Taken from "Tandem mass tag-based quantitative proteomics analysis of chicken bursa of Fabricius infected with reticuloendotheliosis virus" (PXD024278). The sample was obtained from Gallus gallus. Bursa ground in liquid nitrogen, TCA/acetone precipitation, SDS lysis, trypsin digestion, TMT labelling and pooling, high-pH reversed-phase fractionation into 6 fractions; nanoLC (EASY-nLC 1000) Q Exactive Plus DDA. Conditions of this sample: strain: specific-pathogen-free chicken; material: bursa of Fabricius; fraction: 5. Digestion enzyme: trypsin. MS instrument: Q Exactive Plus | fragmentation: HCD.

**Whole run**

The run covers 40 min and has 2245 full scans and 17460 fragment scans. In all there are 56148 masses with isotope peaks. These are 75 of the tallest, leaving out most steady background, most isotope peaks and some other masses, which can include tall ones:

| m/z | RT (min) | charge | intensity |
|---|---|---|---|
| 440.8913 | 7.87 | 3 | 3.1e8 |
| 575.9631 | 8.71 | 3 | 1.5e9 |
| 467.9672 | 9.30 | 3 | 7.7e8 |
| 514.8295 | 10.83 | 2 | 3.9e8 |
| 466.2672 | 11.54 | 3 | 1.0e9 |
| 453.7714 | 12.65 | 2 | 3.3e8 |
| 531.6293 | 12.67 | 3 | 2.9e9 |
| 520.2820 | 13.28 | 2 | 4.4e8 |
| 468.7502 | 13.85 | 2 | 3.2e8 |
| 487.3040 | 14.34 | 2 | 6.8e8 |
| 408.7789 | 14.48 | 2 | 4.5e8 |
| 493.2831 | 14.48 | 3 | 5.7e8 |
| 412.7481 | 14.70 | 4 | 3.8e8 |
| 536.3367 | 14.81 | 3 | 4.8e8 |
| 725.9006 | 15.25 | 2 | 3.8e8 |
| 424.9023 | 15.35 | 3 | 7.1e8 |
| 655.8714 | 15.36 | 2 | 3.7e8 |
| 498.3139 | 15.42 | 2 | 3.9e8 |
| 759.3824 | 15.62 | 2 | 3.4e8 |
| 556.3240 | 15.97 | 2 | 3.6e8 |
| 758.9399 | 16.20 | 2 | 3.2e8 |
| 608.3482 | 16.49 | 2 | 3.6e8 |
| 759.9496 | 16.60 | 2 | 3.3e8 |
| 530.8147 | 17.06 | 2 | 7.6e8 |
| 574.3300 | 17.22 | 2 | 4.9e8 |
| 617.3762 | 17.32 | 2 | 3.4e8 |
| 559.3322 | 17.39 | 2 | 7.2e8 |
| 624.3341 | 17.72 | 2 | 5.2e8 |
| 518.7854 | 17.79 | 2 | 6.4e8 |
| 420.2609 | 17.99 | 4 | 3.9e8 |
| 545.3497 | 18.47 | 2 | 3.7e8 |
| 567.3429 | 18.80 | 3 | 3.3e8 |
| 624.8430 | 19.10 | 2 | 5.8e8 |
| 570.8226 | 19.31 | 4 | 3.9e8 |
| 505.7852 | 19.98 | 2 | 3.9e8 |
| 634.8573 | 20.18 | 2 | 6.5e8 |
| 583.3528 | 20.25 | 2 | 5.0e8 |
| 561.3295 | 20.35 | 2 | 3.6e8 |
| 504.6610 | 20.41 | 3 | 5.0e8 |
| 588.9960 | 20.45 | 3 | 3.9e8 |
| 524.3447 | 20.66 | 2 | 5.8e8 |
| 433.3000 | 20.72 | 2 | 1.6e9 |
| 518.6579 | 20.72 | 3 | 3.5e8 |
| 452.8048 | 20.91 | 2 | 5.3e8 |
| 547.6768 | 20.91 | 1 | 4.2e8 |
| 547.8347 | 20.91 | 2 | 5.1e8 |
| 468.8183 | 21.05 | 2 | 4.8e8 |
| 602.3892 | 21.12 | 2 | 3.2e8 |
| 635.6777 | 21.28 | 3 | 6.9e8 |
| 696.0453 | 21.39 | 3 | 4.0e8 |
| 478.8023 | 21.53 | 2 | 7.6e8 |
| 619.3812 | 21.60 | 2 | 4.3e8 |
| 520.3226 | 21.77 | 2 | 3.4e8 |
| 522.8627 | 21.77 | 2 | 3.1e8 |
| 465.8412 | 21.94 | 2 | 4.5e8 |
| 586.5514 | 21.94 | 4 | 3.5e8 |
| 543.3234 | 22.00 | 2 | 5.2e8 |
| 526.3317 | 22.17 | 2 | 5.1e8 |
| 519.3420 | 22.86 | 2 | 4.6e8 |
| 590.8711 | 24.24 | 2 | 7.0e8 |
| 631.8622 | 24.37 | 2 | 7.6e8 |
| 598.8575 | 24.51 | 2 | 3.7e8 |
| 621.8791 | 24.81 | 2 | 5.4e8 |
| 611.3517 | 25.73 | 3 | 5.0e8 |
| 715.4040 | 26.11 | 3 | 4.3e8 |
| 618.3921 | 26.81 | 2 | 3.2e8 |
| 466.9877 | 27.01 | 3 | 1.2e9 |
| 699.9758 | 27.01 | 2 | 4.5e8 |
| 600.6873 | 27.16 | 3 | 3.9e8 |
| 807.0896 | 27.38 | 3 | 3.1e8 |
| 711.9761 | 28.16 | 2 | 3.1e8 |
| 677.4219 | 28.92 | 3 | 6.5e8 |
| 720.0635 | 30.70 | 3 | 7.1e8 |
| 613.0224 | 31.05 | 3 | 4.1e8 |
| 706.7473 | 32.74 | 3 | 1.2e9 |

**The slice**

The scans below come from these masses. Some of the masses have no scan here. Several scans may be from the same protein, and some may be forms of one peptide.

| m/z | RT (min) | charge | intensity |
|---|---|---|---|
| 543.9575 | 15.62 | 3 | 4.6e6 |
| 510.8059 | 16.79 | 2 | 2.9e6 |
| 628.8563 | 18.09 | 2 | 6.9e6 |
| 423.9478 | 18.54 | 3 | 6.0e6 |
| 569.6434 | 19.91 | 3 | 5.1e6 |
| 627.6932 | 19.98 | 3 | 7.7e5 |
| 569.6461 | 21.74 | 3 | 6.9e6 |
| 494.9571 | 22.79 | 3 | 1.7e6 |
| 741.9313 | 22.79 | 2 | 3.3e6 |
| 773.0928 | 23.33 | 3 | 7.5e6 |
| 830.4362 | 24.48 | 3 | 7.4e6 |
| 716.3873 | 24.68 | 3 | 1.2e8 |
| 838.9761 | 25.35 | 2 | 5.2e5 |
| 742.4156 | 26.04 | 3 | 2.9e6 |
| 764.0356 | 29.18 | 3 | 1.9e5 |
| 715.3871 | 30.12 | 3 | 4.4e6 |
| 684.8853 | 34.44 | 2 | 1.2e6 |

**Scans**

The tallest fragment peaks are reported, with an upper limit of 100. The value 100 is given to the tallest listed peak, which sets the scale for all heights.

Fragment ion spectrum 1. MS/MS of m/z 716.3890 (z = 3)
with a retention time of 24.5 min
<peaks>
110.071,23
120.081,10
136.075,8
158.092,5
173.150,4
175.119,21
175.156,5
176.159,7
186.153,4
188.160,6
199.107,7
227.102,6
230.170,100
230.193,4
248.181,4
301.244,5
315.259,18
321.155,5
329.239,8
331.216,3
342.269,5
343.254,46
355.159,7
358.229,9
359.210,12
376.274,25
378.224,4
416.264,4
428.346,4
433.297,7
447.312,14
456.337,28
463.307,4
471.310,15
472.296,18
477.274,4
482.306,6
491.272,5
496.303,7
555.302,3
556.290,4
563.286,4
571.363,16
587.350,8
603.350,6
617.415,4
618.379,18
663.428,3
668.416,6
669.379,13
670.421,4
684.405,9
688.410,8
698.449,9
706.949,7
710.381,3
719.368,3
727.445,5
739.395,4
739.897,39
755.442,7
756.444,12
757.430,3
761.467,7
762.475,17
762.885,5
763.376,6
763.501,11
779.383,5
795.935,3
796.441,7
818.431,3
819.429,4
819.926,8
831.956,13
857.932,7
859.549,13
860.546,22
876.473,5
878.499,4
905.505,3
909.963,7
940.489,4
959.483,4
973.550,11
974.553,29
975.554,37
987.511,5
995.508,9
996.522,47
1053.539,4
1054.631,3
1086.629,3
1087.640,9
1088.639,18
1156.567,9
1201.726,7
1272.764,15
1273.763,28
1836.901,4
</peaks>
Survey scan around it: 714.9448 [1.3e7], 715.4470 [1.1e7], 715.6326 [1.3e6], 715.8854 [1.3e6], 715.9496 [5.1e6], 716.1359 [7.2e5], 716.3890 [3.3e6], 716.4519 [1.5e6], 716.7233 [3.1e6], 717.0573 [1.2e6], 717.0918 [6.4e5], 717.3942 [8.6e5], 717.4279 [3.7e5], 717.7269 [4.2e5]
Assignments: {"y1 +R": 175.119, "y4 +AFY": 556.290, "y5 +I": 669.379, "y10": 1156.567, "y13^2 +SW[Dioxidation]K[TMT6plex]": 909.963, "b1 +[TMT6plex]-V": 329.239, "b2 +S": 416.264, "b4^2 +W[Dioxidation]K[TMT6plex]": 496.303, "b5 +P": 1088.639, "b9^2": 739.897, "b10^2 +I": 796.441, "b11^2 +A": 831.956, "b12^2 +F": 905.505, "y1-NH3": 158.092, "y2-NH3": 321.155, "y12-NH3^2": 857.932, "a1": 301.244, "p-H2O^3": 710.381, "imm. F": 120.081, "imm. Y": 136.075, "intact tag": 230.170}
Likeliest peptide: [TMT6plex]-VSW[Dioxidation]K[TMT6plex]PTSSDIAFYR
Assignment confidence: fairly confident, 90%
Protein: Collagen alpha-1(XIV) chain (COL14A1, P32018)

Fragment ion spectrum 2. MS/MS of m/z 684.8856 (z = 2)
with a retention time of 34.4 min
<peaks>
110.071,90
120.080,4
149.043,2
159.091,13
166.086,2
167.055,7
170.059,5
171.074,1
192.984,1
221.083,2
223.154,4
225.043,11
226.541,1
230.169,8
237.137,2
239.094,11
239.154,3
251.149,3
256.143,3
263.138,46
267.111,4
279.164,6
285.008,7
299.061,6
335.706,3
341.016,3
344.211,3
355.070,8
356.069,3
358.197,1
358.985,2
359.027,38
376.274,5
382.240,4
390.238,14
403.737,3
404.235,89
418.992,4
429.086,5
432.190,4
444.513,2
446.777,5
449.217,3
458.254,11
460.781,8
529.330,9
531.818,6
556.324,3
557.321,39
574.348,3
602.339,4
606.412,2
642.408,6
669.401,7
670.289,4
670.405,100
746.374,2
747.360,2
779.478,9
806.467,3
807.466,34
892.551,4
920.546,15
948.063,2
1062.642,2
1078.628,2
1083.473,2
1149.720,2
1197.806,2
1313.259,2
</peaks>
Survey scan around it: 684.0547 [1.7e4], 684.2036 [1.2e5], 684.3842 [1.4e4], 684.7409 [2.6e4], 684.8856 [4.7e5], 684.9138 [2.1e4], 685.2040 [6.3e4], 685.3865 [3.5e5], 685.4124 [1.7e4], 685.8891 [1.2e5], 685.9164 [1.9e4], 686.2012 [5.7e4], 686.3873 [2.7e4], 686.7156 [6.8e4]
Assignments: {"y1 +F": 166.086, "y2 +P": 263.138, "y3 +W": 449.217, "b1 +[TMT6plex]-N": 344.211, "b2 +N": 458.254, "b3 +V": 557.321, "b4 +L": 670.405, "b5 +H": 807.466, "b5^2": 404.235, "b6 +L": 920.546, "b6^2": 460.781, "b8^2 +WP": 602.339, "a3": 529.330, "a4": 642.408, "a6": 892.551, "LH-CO internal": 223.154, "LH internal": 251.149, "imm. H": 110.071, "imm. F": 120.080, "imm. W": 159.091, "intact tag": 230.169}
Likeliest peptide: [TMT6plex]-NNVLHLWPF
Assignment confidence: confident, 99%
Protein: Molecule interacting with CasL protein 1 (MICAL1, Q5F3F3)

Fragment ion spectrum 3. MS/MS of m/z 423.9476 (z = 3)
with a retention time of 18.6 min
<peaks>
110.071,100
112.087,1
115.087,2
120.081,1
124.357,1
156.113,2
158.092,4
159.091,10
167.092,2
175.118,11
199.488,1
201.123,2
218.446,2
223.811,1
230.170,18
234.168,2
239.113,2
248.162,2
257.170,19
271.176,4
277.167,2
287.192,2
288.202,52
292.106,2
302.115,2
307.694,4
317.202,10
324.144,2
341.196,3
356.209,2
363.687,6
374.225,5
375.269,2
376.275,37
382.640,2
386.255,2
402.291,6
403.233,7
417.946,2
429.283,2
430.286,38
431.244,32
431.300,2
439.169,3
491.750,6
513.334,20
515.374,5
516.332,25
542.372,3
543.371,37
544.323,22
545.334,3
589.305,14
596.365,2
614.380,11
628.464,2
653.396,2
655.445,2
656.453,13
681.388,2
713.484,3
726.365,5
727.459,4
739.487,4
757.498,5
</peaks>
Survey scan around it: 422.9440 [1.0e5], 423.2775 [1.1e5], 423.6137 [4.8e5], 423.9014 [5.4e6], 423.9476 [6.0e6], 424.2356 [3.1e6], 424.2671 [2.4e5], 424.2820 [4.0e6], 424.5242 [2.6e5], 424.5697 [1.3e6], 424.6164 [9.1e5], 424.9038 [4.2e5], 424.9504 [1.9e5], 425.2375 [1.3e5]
Assignments: {"y1 +K[TMT6plex]": 376.275, "y2 +H": 513.334, "y2^2": 257.170, "y3 +T": 614.380, "y3^2": 307.694, "y4 +L": 727.459, "b1 +[TMT6plex]-S": 317.202, "b2 +L": 430.286, "b3 +I": 543.371, "b4 +L": 656.453, "b5 +T": 757.498, "y3-H2O": 596.365, "b5-H2O": 739.487, "a2": 402.291, "a3": 515.374, "p-H2O^3": 417.946, "TH internal": 239.113, "imm. H": 110.071, "intact tag": 230.170}
Likeliest peptide: [TMT6plex]-SLILTHK[TMT6plex]
Assignment confidence: confident, 99%
Protein: Molecule interacting with CasL protein 1 (MICAL1, Q5F3F3)
Probably mixed in: [TMT6plex]-GSGIHWDLR, charge 3, m/z 423.90; its peaks: y1 175.118, y2 288.202, b2 374.225, b3 431.244, y4 589.305, b5 681.388, y5 726.365

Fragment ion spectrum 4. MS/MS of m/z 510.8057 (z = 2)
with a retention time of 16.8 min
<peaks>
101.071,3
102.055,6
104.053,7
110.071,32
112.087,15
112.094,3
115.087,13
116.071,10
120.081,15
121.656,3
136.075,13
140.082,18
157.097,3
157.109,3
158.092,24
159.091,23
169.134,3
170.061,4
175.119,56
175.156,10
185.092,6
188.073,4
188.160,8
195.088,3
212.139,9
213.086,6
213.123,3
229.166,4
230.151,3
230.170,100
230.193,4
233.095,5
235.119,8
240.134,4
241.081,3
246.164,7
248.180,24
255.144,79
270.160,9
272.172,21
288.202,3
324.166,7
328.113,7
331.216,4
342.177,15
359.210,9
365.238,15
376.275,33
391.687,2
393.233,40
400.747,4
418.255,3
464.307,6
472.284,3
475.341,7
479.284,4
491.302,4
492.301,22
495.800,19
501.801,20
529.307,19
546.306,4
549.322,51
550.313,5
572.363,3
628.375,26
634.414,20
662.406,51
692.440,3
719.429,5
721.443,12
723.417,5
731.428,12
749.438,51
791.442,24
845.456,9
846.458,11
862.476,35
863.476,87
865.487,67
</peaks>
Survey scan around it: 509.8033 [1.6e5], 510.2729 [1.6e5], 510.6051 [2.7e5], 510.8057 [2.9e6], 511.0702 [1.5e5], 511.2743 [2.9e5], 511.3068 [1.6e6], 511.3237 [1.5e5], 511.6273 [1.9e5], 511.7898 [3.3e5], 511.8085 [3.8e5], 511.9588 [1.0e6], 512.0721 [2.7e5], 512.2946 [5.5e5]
Assignments: {"y1 +R": 175.119, "y2 +P": 272.172, "y4 +LS": 472.284, "y5 +G": 529.307, "y6 +V": 628.375, "b1 +[TMT6plex]-Y": 393.233, "b2 +V": 492.301, "b3 +G": 549.322, "b4 +L": 662.406, "b5 +S": 749.438, "y1-H2O": 157.109, "y1-NH3": 158.092, "y2-NH3": 255.144, "y3-NH3": 342.177, "b5-H2O": 731.428, "a1": 365.238, "a2": 464.307, "a4": 634.414, "a5": 721.443, "p-H2O^2": 501.801, "VG internal": 157.097, "SP internal": 185.092, "imm. R-NH3": 112.087, "imm. Y": 136.075, "intact tag": 230.170}
Likeliest peptide: [TMT6plex]-YVGLSPR
Assignment confidence: confident, 99%
Protein: Nuclear factor 1 B-type (NFIB, P17924)

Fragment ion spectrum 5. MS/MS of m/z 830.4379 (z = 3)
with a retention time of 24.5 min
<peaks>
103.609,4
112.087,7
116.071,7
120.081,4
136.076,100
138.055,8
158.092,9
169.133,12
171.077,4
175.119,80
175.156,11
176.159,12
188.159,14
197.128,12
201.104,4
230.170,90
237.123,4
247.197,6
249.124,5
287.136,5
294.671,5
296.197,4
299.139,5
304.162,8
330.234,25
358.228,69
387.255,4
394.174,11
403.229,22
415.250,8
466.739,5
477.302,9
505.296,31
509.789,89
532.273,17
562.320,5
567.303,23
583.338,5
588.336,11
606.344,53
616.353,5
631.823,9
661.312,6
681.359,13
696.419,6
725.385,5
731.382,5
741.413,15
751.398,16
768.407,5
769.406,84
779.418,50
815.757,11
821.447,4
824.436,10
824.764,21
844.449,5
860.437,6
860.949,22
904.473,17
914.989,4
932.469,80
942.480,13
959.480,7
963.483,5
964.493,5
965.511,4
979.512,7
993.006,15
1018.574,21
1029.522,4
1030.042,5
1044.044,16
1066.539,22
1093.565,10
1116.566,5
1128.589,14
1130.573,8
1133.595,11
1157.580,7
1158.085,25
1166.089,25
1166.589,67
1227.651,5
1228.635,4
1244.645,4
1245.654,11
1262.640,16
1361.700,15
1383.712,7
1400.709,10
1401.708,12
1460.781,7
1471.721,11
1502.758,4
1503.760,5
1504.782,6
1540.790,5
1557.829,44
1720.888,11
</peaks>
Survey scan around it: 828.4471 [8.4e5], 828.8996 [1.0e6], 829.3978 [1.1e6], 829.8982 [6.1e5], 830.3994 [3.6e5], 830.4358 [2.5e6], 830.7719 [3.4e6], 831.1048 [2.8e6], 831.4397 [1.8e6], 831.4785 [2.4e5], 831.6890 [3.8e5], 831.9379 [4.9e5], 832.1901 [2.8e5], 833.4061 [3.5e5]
Assignments: {"y1 +R": 175.119, "y2 +E": 304.162, "y3 +V": 403.229, "y4 +E": 532.273, "y5 +E": 661.312, "y6 +K[TMT6plex]": 1018.574, "y6^2": 509.789, "y7 +D": 1133.595, "y7^2": 567.303, "y8 +E": 1262.640, "y8^2": 631.823, "y9 +V": 1361.700, "y9^2": 681.359, "y10 +V": 1460.781, "y11 +P": 1557.829, "y11^2": 779.418, "y12 +Y": 1720.888, "y12^2": 860.949, "y13^2 +Y": 942.480, "y14^2 +T": 993.006, "y15^2 +F": 1066.539, "b1 +[TMT6plex]-Q": 358.228, "b2 +F": 505.296, "b3 +T": 606.344, "b4 +Y": 769.406, "b5 +Y": 932.469, "b6 +P": 1029.522, "b7 +V": 1128.589, "b8 +V": 1227.651, "b10 +ED": 1471.721, "b11^2 +K[TMT6plex]": 914.989, "b12^2 +E": 979.512, "b13^2 +E": 1044.044, "b14^2 +V": 1093.565, "b15^2 +E": 1158.085, "y1-NH3": 158.092, "y2-NH3": 287.136, "y7-NH3": 1116.566, "y11-NH3": 1540.790, "b3-H2O": 588.336, "b4-H2O": 751.398, "a1": 330.234, "a2": 477.302, "a4": 741.413, "a5": 904.473, "p-H2O^3": 824.436, "p-NH3^3": 824.764, "PV-CO internal": 169.133, "PV internal": 197.128, "FT internal": 249.124, "PVV internal": 296.197, "K[TMT6plex]EE internal": 616.353, "imm. R-NH3": 112.087, "imm. F": 120.081, "imm. Y": 136.076, "intact tag": 230.170}
Likeliest peptide: [TMT6plex]-QFTYYPVVEDK[TMT6plex]EEVER
Assignment confidence: confident, 99%
Protein: Nuclear factor NF-kappa-B p100 subunit (NFKB2, P98150)

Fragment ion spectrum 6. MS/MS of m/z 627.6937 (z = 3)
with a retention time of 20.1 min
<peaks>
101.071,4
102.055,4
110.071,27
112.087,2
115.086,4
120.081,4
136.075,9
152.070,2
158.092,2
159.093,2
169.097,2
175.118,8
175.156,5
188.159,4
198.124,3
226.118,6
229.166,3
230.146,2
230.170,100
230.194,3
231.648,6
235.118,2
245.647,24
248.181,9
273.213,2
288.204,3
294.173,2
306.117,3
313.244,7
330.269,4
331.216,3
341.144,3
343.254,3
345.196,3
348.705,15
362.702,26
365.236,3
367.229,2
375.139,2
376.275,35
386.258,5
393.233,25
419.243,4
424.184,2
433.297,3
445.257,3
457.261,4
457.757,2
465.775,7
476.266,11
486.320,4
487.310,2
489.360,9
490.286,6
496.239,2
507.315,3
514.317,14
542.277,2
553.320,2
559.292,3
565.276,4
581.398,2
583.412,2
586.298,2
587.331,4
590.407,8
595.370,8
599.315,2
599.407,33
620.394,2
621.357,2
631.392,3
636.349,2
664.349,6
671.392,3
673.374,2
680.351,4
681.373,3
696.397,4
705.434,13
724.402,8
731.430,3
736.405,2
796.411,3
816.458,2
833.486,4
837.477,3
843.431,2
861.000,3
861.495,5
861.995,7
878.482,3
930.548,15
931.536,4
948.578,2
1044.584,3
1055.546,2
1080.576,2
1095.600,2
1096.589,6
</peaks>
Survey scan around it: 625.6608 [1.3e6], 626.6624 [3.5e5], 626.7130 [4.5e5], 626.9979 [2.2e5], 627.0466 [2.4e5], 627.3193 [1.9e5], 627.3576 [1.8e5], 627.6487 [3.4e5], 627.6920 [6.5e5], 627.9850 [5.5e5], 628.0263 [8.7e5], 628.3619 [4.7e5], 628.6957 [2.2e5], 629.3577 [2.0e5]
Assignments: {"y1 +K[TMT6plex]": 376.275, "y2 +L": 489.360, "y3 +T": 590.407, "y4 +D": 705.434, "y5 +Q": 833.486, "y6 +P": 930.548, "y6^2": 465.775, "y7 +N": 1044.584, "y10^2 +PHL": 696.397, "b1 +[TMT6plex]-Y": 393.233, "b2 +P": 490.286, "b3 +P": 587.331, "b4 +H": 724.402, "b4^2": 362.702, "b5 +L": 837.477, "b5^2": 419.243, "b6^2 +N": 476.266, "y5-NH3": 816.458, "y6-NH3^2": 457.261, "y11-NH3^2": 736.405, "a1": 365.236, "PQD internal": 341.144, "PPHL internal": 445.257, "imm. Q": 101.071, "imm. H": 110.071, "imm. Y": 136.075, "intact tag": 230.170}
Likeliest peptide: [TMT6plex]-YPPHLNPQDTLK[TMT6plex]
Assignment confidence: confident, 99%
Protein: Nuclear factor 1 B-type (NFIB, P17924)

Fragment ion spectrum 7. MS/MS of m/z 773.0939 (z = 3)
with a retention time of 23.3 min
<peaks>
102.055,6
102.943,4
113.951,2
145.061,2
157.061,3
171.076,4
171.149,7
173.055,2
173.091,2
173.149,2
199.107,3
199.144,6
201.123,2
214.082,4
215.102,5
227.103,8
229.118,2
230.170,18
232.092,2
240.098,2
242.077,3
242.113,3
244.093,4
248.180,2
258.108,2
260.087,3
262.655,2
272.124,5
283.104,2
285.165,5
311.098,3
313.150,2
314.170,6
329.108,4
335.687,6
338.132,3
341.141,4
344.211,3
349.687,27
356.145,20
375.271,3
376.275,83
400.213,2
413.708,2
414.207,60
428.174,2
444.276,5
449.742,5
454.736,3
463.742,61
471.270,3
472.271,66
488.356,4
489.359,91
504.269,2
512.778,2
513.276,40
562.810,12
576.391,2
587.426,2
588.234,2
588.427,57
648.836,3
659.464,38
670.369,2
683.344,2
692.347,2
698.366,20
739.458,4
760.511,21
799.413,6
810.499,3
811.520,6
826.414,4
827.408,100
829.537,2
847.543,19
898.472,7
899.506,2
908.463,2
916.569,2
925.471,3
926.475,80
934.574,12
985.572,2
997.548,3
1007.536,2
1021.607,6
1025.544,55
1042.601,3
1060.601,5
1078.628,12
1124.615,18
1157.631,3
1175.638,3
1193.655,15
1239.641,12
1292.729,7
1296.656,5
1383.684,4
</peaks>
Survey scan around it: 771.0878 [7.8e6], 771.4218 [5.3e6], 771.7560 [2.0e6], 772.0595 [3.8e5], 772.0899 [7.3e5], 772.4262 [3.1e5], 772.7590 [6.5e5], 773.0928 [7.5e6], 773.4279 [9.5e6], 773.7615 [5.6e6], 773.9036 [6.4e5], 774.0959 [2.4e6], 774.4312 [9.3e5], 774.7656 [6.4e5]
Assignments: {"y1 +K[TMT6plex]": 376.275, "y2 +L": 489.359, "y3 +V": 588.427, "y4 +A": 659.464, "y5 +T": 760.511, "y6 +S": 847.543, "y7 +S": 934.574, "y8 +S": 1021.607, "y9 +G": 1078.628, "y10 +D": 1193.655, "y11 +V": 1292.729, "b2 +[TMT6plex]-GG": 344.211, "b3 +Q": 472.271, "b5 +PE": 698.366, "b6 +E": 827.408, "b7 +V": 926.475, "b8 +V": 1025.544, "b9 +V": 1124.615, "b10 +D": 1239.641, "b11 +G": 1296.656, "b12 +S": 1383.684, "y6-H2O": 829.537, "y7-H2O": 916.569, "y10-H2O": 1175.638, "b7-H2O": 908.463, "b8-H2O": 1007.536, "a3": 444.276, "a5": 670.369, "a6": 799.413, "a8": 997.548, "GS internal": 145.061, "VV-CO internal": 171.149, "DG internal": 173.055, "TA internal": 173.091, "PE-CO internal": 199.107, "VV internal": 199.144, "EV-CO internal": 201.123, "GSS-H2O internal": 214.082, "VD internal": 215.102, "PE internal": 227.103, "EV internal": 229.118, "GSS internal": 232.092, "DGS-H2O internal": 242.077, "DGS internal": 260.087, "VDG internal": 272.124, "VVD internal": 314.170, "PEE-H2O internal": 338.132, "PEE internal": 356.145, "imm. E": 102.055, "intact tag": 230.170}
Likeliest peptide: [TMT6plex]-GGQPEEVVVDGSSSTAVLK[TMT6plex]
Assignment confidence: confident, 99%
Protein: Collagen alpha-1(XIV) chain (COL14A1, P32018)

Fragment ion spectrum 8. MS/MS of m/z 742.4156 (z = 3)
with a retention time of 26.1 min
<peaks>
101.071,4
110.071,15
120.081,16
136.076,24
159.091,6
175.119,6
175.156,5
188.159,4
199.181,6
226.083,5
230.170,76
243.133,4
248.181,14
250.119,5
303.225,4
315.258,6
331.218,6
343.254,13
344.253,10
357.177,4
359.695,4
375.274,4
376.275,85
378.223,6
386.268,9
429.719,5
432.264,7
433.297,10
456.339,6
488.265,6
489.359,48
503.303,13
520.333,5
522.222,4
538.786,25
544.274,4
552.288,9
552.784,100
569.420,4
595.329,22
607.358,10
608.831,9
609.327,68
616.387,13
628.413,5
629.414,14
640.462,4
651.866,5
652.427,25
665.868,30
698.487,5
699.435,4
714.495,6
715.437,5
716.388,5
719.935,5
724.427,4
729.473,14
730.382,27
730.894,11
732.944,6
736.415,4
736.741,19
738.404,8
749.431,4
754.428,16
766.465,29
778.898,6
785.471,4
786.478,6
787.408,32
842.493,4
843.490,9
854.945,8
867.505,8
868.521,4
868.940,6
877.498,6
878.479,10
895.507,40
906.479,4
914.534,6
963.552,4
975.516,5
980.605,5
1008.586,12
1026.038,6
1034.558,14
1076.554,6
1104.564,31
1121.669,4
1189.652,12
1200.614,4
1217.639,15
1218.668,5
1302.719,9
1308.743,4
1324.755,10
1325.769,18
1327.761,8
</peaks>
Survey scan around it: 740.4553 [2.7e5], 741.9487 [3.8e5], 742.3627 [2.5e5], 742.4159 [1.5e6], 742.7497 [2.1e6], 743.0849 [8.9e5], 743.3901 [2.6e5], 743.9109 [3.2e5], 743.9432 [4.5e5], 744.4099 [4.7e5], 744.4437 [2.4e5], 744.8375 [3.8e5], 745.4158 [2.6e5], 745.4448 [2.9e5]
Assignments: {"y1 +K[TMT6plex]": 376.275, "y2 +I": 489.359, "y3 +Y": 652.427, "y4 +N": 766.465, "y5 +E": 895.507, "y6 +I": 1008.586, "y7 +L": 1121.669, "b1 +[TMT6plex]-R": 386.268, "b5^2": 378.223, "b7 +YG": 975.516, "b7^2": 488.265, "b8 +E": 1104.564, "b8^2": 552.784, "b9 +L": 1217.639, "b9^2": 609.327, "b10^2 +I": 665.868, "b11^2 +E": 730.382, "b12^2 +N": 787.408, "b13^2 +Y": 868.940, "y4-NH3": 749.431, "y5-H2O": 877.498, "y5-NH3": 878.479, "b5-NH3": 738.404, "b8-NH3^2": 544.274, "b9-NH3": 1200.614, "b12-NH3^2": 778.898, "a9": 1189.652, "p-H2O^3": 736.415, "p-NH3^3": 736.741, "EL internal": 243.133, "IEN internal": 357.177, "imm. Q": 101.071, "imm. Y": 136.076, "intact tag": 230.170}
Likeliest peptide: [TMT6plex]-RPGSQYGELIENYIK[TMT6plex]
Assignment confidence: confident, 99%
Protein: UMP-CMP kinase (CMPK, Q5ZKE7)

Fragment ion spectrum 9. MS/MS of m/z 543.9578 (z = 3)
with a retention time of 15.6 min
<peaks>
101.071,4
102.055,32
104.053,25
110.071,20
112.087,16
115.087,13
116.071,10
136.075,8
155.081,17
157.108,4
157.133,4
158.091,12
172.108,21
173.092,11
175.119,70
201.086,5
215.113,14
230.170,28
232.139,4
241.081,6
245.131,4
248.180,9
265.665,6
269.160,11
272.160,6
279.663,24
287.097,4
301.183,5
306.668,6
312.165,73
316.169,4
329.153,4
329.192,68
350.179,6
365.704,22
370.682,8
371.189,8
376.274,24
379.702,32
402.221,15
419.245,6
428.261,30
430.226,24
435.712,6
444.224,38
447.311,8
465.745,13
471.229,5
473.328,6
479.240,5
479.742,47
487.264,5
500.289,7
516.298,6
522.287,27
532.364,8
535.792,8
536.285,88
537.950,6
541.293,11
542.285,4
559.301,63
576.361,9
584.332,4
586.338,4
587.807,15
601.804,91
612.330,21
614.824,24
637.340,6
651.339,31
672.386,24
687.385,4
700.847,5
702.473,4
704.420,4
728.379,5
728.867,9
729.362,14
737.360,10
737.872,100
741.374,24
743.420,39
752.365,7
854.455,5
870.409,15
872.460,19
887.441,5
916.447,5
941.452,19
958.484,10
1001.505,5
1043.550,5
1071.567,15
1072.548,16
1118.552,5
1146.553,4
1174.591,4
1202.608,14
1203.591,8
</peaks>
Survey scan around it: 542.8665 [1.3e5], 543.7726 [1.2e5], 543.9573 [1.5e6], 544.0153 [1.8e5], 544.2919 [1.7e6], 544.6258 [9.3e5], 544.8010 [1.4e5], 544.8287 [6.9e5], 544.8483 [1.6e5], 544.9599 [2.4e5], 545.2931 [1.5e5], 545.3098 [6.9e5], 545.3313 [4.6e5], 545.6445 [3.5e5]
Assignments: {"y1 +R": 175.119, "y2 +G": 232.139, "y3 +P": 329.192, "y4 +V": 428.261, "y5 +M": 559.301, "y6 +I": 672.386, "y7 +A": 743.420, "y8 +E": 872.460, "y9 +E": 1001.505, "y10 +A": 1072.548, "y11^2 +R": 614.824, "b2 +[TMT6plex]-GD": 402.221, "b3^2 +R": 279.663, "b5^2 +AE": 379.702, "b6 +E": 887.441, "b6^2": 444.224, "b7 +A": 958.484, "b7^2": 479.742, "b8 +I": 1071.567, "b8^2": 536.285, "b9 +M": 1202.608, "b9^2": 601.804, "b10^2 +V": 651.339, "b12^2 +PG": 728.379, "y1-H2O": 157.108, "y1-NH3": 158.091, "y2-NH3": 215.113, "y3-NH3": 312.165, "y8-H2O": 854.455, "b3-NH3": 541.293, "b4-NH3": 612.330, "b4-NH3^2": 306.668, "b5-NH3": 741.374, "b5-NH3^2": 371.189, "b6-NH3": 870.409, "b6-NH3^2": 435.712, "b7-NH3": 941.452, "b7-NH3^2": 471.229, "p-H2O^3": 537.950, "PG internal": 155.081, "AE-CO internal": 173.092, "AE internal": 201.086, "IM internal": 245.131, "AIM internal": 316.169, "imm. E": 102.055, "imm. M": 104.053, "imm. R-NH3": 112.087, "intact tag": 230.170}
Likeliest peptide: [TMT6plex]-GDRAEEAIMVPGR
Assignment confidence: confident, 99%
Protein: Collagen alpha-1(XIV) chain (COL14A1, P32018)

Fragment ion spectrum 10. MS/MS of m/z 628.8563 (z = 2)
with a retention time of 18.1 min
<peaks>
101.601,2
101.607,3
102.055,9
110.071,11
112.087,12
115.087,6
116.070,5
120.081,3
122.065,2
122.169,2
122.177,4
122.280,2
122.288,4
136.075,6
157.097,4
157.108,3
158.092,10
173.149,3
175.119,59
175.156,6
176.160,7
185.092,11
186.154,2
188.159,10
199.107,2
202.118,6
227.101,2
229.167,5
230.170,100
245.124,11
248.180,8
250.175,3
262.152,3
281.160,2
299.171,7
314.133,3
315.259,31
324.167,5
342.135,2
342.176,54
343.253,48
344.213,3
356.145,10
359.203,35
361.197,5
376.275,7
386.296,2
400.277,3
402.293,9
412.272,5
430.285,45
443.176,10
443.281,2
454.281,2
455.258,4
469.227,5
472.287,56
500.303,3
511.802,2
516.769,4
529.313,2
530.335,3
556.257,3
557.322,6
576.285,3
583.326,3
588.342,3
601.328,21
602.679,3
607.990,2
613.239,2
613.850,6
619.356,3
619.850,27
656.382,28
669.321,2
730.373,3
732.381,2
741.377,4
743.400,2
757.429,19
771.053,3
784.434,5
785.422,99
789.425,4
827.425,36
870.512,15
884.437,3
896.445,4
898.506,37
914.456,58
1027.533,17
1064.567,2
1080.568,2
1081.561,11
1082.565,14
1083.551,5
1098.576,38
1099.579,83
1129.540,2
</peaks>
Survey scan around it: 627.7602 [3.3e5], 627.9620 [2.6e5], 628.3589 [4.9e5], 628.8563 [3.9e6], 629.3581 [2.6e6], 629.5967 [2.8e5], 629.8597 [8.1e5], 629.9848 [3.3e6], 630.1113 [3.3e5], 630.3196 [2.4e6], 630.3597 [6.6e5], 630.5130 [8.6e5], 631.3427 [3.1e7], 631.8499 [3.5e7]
Assignments: {"y1 +R": 175.119, "y2 +S": 262.152, "y3 +P": 359.203, "y4 +I": 472.287, "y5 +E": 601.328, "y6 +E": 730.373, "y7 +P": 827.425, "y8 +S": 914.456, "b1 +[TMT6plex]-L": 343.253, "b2 +S": 430.285, "b4 +PE": 656.382, "b5 +E": 785.422, "b6 +I": 898.506, "y1-H2O": 157.108, "y1-NH3": 158.092, "y2-NH3": 245.124, "y3-NH3": 342.176, "y4-H2O": 454.281, "y4-NH3": 455.258, "y8-H2O": 896.445, "b2-H2O": 412.272, "a1": 315.259, "a2": 402.293, "a5": 757.429, "a6": 870.512, "p-H2O^2": 619.850, "SP-CO internal": 157.097, "SP internal": 185.092, "PE-CO internal": 199.107, "PE internal": 227.101, "SPE internal": 314.133, "PEE internal": 356.145, "SPEE internal": 443.176, "PEEI internal": 469.227, "imm. E": 102.055, "imm. R-NH3": 112.087, "intact tag": 230.170}
Likeliest peptide: [TMT6plex]-LSPEEIPSR
Assignment confidence: confident, 99%
Protein: Bromodomain adjacent to zinc finger domain 2A (BAZ2A, A0A8V1A3T5)

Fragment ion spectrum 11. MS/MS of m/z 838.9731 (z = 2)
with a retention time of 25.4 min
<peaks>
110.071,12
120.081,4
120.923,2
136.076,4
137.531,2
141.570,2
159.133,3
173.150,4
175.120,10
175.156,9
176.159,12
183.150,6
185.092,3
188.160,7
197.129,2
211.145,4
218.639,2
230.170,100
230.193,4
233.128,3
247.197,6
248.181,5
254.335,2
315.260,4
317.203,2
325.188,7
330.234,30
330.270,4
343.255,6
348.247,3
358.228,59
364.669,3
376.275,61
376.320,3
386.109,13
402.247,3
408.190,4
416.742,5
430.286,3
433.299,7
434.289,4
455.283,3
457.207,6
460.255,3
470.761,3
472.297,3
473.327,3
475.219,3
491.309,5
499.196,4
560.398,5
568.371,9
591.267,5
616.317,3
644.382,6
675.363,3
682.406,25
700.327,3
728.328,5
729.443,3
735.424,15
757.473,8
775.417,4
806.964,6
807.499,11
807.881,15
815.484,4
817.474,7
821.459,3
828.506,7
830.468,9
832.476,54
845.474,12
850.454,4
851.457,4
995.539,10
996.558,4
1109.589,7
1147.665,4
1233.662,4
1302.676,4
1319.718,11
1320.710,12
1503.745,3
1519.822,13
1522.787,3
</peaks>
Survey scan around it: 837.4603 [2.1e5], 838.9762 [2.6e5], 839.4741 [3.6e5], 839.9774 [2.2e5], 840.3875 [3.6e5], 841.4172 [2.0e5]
Assignments: {"y1 +K[TMT6plex]": 376.275, "y2 +D": 491.309, "y4 +PF": 735.424, "y5 +P": 832.476, "y5^2": 416.742, "y6 +Y": 995.539, "y7 +N": 1109.589, "y9 +PI": 1319.718, "b1 +[TMT6plex]-Q": 358.228, "b2 +P": 455.283, "b3 +I": 568.371, "b4 +N": 682.406, "b5 +Y": 845.474, "y9-NH3": 1302.676, "a1": 330.234, "a5": 817.474, "p-NH3^2": 830.468, "PI-CO internal": 183.150, "PI internal": 211.145, "PIN internal": 325.188, "PPFD internal": 457.207, "imm. F": 120.081, "imm. Y": 136.076, "intact tag": 230.170}
Likeliest peptide: [TMT6plex]-QPINYPPFDK[TMT6plex]
Assignment confidence: confident, 99%
Protein: Phosphatidylinositol 4,5-bisphosphate 3-kinase catalytic subunit beta isoform (PIK3CB, Q5F4A2)

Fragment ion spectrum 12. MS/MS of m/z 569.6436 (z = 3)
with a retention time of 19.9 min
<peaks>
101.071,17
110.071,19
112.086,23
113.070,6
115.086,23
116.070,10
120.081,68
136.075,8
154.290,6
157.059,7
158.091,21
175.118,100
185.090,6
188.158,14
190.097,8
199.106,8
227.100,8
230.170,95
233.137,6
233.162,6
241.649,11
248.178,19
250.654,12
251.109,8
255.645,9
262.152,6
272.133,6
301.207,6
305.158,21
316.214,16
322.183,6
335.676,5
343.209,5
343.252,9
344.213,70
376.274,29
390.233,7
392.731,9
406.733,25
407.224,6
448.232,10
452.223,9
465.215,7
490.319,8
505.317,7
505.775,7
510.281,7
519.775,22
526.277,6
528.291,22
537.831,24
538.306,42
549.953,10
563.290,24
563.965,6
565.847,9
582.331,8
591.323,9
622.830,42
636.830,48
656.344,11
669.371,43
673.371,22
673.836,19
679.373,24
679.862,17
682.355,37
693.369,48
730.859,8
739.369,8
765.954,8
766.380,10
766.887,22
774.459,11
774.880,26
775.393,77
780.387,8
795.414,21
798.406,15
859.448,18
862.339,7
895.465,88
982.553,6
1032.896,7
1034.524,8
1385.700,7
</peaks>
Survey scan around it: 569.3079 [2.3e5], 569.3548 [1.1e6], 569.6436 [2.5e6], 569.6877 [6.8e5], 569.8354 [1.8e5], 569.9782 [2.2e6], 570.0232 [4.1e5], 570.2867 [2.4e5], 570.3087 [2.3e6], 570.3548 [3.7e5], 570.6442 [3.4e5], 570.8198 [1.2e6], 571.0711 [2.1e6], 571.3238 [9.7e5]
Assignments: {"y1 +R": 175.118, "y2 +F": 322.183, "y4 +FL": 582.331, "y5 +S": 669.371, "y6 +E": 798.406, "y7 +P": 895.465, "y7^2": 448.232, "y8^2 +R": 526.277, "y11^2 +PSQ": 682.355, "b1 +[TMT6plex]-N": 344.213, "b3 +PS": 528.291, "b4 +Q": 656.344, "b5^2 +R": 406.733, "b7^2 +PE": 519.775, "b8^2 +S": 563.290, "b9^2 +F": 636.830, "b10 +L": 1385.700, "b10^2": 693.369, "b11^2 +F": 766.887, "y1-NH3": 158.091, "y2-NH3": 305.158, "y6-H2O": 780.387, "y8-NH3": 1034.524, "y11-NH3^2": 673.836, "b3-H2O": 510.281, "b5-NH3": 795.414, "a1": 316.214, "p-NH3^3": 563.965, "PS internal": 185.090, "PE-CO internal": 199.106, "PE internal": 227.100, "imm. Q": 101.071, "imm. R-NH3": 112.086, "imm. F": 120.081, "intact tag": 230.170}
Likeliest peptide: [TMT6plex]-NPSQRPESFLFR
Assignment confidence: confident, 99%
Protein: Leucine rich repeats and calponin homology domain containing 3 (LRCH3, A0A8V0YTJ0)

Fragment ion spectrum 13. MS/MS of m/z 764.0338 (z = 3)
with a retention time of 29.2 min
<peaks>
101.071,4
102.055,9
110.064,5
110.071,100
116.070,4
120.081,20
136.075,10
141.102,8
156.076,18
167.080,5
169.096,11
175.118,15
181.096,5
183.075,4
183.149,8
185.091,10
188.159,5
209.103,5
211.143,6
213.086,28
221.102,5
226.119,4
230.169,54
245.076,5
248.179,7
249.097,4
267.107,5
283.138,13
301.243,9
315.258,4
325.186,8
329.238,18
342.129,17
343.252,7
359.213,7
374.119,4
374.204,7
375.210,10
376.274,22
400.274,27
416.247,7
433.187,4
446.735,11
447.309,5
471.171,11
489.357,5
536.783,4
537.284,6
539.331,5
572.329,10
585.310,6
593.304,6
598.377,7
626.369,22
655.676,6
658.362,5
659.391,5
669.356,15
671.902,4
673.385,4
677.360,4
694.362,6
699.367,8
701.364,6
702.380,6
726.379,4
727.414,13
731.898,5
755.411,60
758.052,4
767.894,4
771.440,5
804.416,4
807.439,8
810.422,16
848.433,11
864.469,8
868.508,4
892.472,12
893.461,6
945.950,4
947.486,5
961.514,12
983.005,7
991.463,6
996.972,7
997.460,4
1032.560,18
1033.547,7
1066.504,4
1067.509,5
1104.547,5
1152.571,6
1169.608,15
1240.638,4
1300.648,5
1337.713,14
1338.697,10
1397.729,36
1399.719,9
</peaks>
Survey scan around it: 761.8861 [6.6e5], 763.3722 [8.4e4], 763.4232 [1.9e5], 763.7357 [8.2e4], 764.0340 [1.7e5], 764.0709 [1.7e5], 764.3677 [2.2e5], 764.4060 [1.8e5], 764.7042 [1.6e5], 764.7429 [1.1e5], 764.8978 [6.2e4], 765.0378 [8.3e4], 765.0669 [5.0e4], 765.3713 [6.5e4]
Assignments: {"y1 +R": 175.118, "y4 +HFI": 572.329, "y5 +E": 701.364, "y6 +F": 848.433, "y7 +L": 961.514, "y8 +A": 1032.560, "y9 +H": 1169.608, "y9^2": 585.310, "y10 +A": 1240.638, "y11 +P": 1337.713, "y11^2": 669.356, "y12^2 +N": 726.379, "y14^2 +PA": 810.422, "y17^2 +DEE": 996.972, "y9-NH3": 1152.571, "b2-H2O": 183.075, "a1": 102.055, "PAN internal": 283.138, "PDE internal": 342.129, "DEE internal": 374.119, "PDEE internal": 471.171, "imm. H": 110.071, "imm. F": 120.081}
Likeliest peptide: [Acetyl]-SAPDEEPANPAHALFEHFIR
Assignment confidence: confident, 99%
Protein: Molecule interacting with CasL protein 1 (MICAL1, Q5F3F3)

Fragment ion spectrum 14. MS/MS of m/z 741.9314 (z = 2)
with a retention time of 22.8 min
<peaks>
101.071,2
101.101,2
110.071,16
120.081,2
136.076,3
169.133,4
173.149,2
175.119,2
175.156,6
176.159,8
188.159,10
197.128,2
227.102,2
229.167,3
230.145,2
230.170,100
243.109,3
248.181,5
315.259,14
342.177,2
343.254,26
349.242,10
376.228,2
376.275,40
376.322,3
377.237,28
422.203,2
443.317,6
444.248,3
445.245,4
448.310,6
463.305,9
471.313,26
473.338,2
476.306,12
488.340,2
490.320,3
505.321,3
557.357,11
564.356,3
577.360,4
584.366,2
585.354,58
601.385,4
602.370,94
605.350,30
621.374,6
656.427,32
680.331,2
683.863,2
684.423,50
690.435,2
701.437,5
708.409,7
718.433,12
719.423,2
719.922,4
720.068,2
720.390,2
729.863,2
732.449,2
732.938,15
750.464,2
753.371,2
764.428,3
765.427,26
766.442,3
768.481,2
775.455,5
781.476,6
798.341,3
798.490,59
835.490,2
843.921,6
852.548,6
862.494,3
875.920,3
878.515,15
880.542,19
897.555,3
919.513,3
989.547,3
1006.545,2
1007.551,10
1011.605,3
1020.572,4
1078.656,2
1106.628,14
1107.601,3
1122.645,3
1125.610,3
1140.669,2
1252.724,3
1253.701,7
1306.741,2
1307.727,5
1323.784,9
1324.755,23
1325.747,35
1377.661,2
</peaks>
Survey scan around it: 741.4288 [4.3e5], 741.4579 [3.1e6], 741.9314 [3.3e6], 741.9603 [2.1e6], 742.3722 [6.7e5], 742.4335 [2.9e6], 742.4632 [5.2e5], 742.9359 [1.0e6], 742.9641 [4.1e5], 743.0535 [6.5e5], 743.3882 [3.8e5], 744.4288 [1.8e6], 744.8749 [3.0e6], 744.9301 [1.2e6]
Assignments: {"y1 +K[TMT6plex]": 376.275, "y2 +S": 463.305, "y3 +T": 564.356, "y4 +G": 621.374, "y5 +S": 708.409, "y6 +G": 765.427, "y7 +I": 878.515, "y8 +E": 1007.551, "y9 +V": 1106.628, "b1 +[TMT6plex]-F": 377.237, "b2 +V": 476.306, "b3 +E": 605.350, "b4 +I": 718.433, "b5 +G": 775.455, "b6 +S": 862.494, "b7 +G": 919.513, "b8 +T": 1020.572, "b9 +S": 1107.601, "y8-H2O": 989.547, "a1": 349.242, "a2": 448.310, "a3": 577.360, "a4": 690.435, "p-H2O^2": 732.938, "imm. F": 120.081, "intact tag": 230.170}
Likeliest peptide: [TMT6plex]-FVEIGSGTSK[TMT6plex]
Assignment confidence: confident, 99%
Protein: RISC-loading complex subunit TARBP2 (TARBP2, A0A8V1A0R4)
Probably mixed in: [TMT6plex]-LQNVPVPEK[TMT6plex], charge 2, m/z 741.46; its peaks: b2 471.313, y2 505.321, b3 585.354, y3 602.370, b4 684.423, y4 701.437, b5 781.476, y5 798.490, b6 880.542, y6 897.555, y7 1011.605

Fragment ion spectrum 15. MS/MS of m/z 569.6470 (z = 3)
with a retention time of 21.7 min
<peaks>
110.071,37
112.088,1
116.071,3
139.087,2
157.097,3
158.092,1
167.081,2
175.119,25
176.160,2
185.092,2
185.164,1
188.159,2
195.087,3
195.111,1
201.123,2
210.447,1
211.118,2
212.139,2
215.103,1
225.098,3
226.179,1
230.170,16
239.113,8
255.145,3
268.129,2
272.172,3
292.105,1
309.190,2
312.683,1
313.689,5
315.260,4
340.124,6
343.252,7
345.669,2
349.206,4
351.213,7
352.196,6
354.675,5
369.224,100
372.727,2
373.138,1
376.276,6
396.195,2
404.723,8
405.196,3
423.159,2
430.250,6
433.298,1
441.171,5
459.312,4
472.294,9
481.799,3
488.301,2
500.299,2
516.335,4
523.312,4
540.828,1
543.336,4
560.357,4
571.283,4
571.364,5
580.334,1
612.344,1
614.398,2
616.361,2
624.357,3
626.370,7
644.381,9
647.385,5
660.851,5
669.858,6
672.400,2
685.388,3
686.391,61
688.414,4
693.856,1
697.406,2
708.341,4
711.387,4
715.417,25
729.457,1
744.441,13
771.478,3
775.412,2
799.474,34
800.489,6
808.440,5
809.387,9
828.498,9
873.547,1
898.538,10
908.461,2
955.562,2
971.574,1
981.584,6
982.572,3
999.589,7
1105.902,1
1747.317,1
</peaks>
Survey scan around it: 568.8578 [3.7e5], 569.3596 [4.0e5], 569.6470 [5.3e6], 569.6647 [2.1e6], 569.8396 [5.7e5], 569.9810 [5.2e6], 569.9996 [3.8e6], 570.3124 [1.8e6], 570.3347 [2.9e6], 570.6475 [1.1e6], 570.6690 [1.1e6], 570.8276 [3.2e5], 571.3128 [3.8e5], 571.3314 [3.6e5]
Assignments: {"y1 +R": 175.119, "y2 +P": 272.172, "y3 +P": 369.224, "y5 +SD": 571.283, "y6 +H": 708.341, "y6^2": 354.675, "y7 +T": 809.387, "y7^2": 405.196, "y8 +V": 908.461, "b1 +[TMT6plex]-I": 343.252, "b2 +E": 472.294, "b3 +V": 571.364, "b4 +D": 686.391, "b5 +L": 799.474, "b6 +V": 898.538, "b7 +T": 999.589, "b9^2 +HS": 612.344, "b10^2 +D": 669.858, "y1-NH3": 158.092, "y2-NH3": 255.145, "y3-H2O": 351.213, "y3-NH3": 352.196, "y6-H2O^2": 345.669, "y7-H2O^2": 396.195, "b7-H2O": 981.584, "b10-H2O^2": 660.851, "a1": 315.260, "a5": 771.478, "PP internal": 195.111, "VT internal": 201.123, "TH-CO internal": 211.118, "VD internal": 215.103, "HS internal": 225.098, "TH internal": 239.113, "HSD internal": 340.124, "THSD internal": 441.171, "imm. H": 110.071, "imm. R-NH3": 112.088, "intact tag": 230.170}
Likeliest peptide: [TMT6plex]-IEVDLVTHSDPPR
Assignment confidence: confident, 99%
Protein: Nuclear factor NF-kappa-B p100 subunit (NFKB2, P98150)

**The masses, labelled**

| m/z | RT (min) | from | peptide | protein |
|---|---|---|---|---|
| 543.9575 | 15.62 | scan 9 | [TMT6plex]-GDRAEEAIMVPGR | COL14A1 |
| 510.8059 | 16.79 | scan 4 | [TMT6plex]-YVGLSPR | NFIB |
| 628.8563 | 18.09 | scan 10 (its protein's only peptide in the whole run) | [TMT6plex]-LSPEEIPSR | BAZ2A (rests on one peptide) |
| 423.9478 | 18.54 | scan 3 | [TMT6plex]-SLILTHK[TMT6plex] | MICAL1 |
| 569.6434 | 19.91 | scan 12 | [TMT6plex]-NPSQRPESFLFR | LRCH3 |
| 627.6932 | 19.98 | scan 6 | [TMT6plex]-YPPHLNPQDTLK[TMT6plex] | NFIB |
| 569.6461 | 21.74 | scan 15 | [TMT6plex]-IEVDLVTHSDPPR | NFKB2 |
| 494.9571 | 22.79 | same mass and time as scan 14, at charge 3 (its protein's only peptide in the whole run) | [TMT6plex]-FVEIGSGTSK[TMT6plex] | TARBP2 (rests on one peptide) |
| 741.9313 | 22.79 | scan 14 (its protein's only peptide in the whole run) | [TMT6plex]-FVEIGSGTSK[TMT6plex] | TARBP2 (rests on one peptide) |
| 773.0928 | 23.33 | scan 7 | [TMT6plex]-GGQPEEVVVDGSSSTAVLK[TMT6plex] | COL14A1 |
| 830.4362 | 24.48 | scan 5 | [TMT6plex]-QFTYYPVVEDK[TMT6plex]EEVER | NFKB2 |
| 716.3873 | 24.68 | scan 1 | [TMT6plex]-VSW[Dioxidation]K[TMT6plex]PTSSDIAFYR | COL14A1 |
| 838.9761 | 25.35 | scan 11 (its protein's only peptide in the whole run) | [TMT6plex]-QPINYPPFDK[TMT6plex] | PIK3CB (rests on one peptide) |
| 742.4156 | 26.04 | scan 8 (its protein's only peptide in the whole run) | [TMT6plex]-RPGSQYGELIENYIK[TMT6plex] | CMPK (rests on one peptide) |
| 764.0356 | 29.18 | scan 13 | [Acetyl]-SAPDEEPANPAHALFEHFIR | MICAL1 |
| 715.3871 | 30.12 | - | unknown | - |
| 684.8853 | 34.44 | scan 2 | [TMT6plex]-NNVLHLWPF | MICAL1 |

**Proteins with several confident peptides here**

- Scans 1, 7 and 9: 3 peptides of Collagen alpha-1(XIV) chain (COL14A1, P32018). These scans cover residues 392-410, 642-655 and 781-793 of its 1888 residues.
- Scans 2, 3 and 13: 3 peptides of Molecule interacting with CasL protein 1 (MICAL1, Q5F3F3). These scans cover residues 2-21, 123-131 and 647-653 of its 1142 residues.
- Scans 4 and 6: 2 peptides of Nuclear factor 1 B-type (NFIB, P17924). These scans cover residues 388-399 and 473-479 of its 560 residues.
- Scans 5 and 15: 2 peptides of Nuclear factor NF-kappa-B p100 subunit (NFKB2, P98150). These scans cover residues 90-102 and 321-336 of its 906 residues.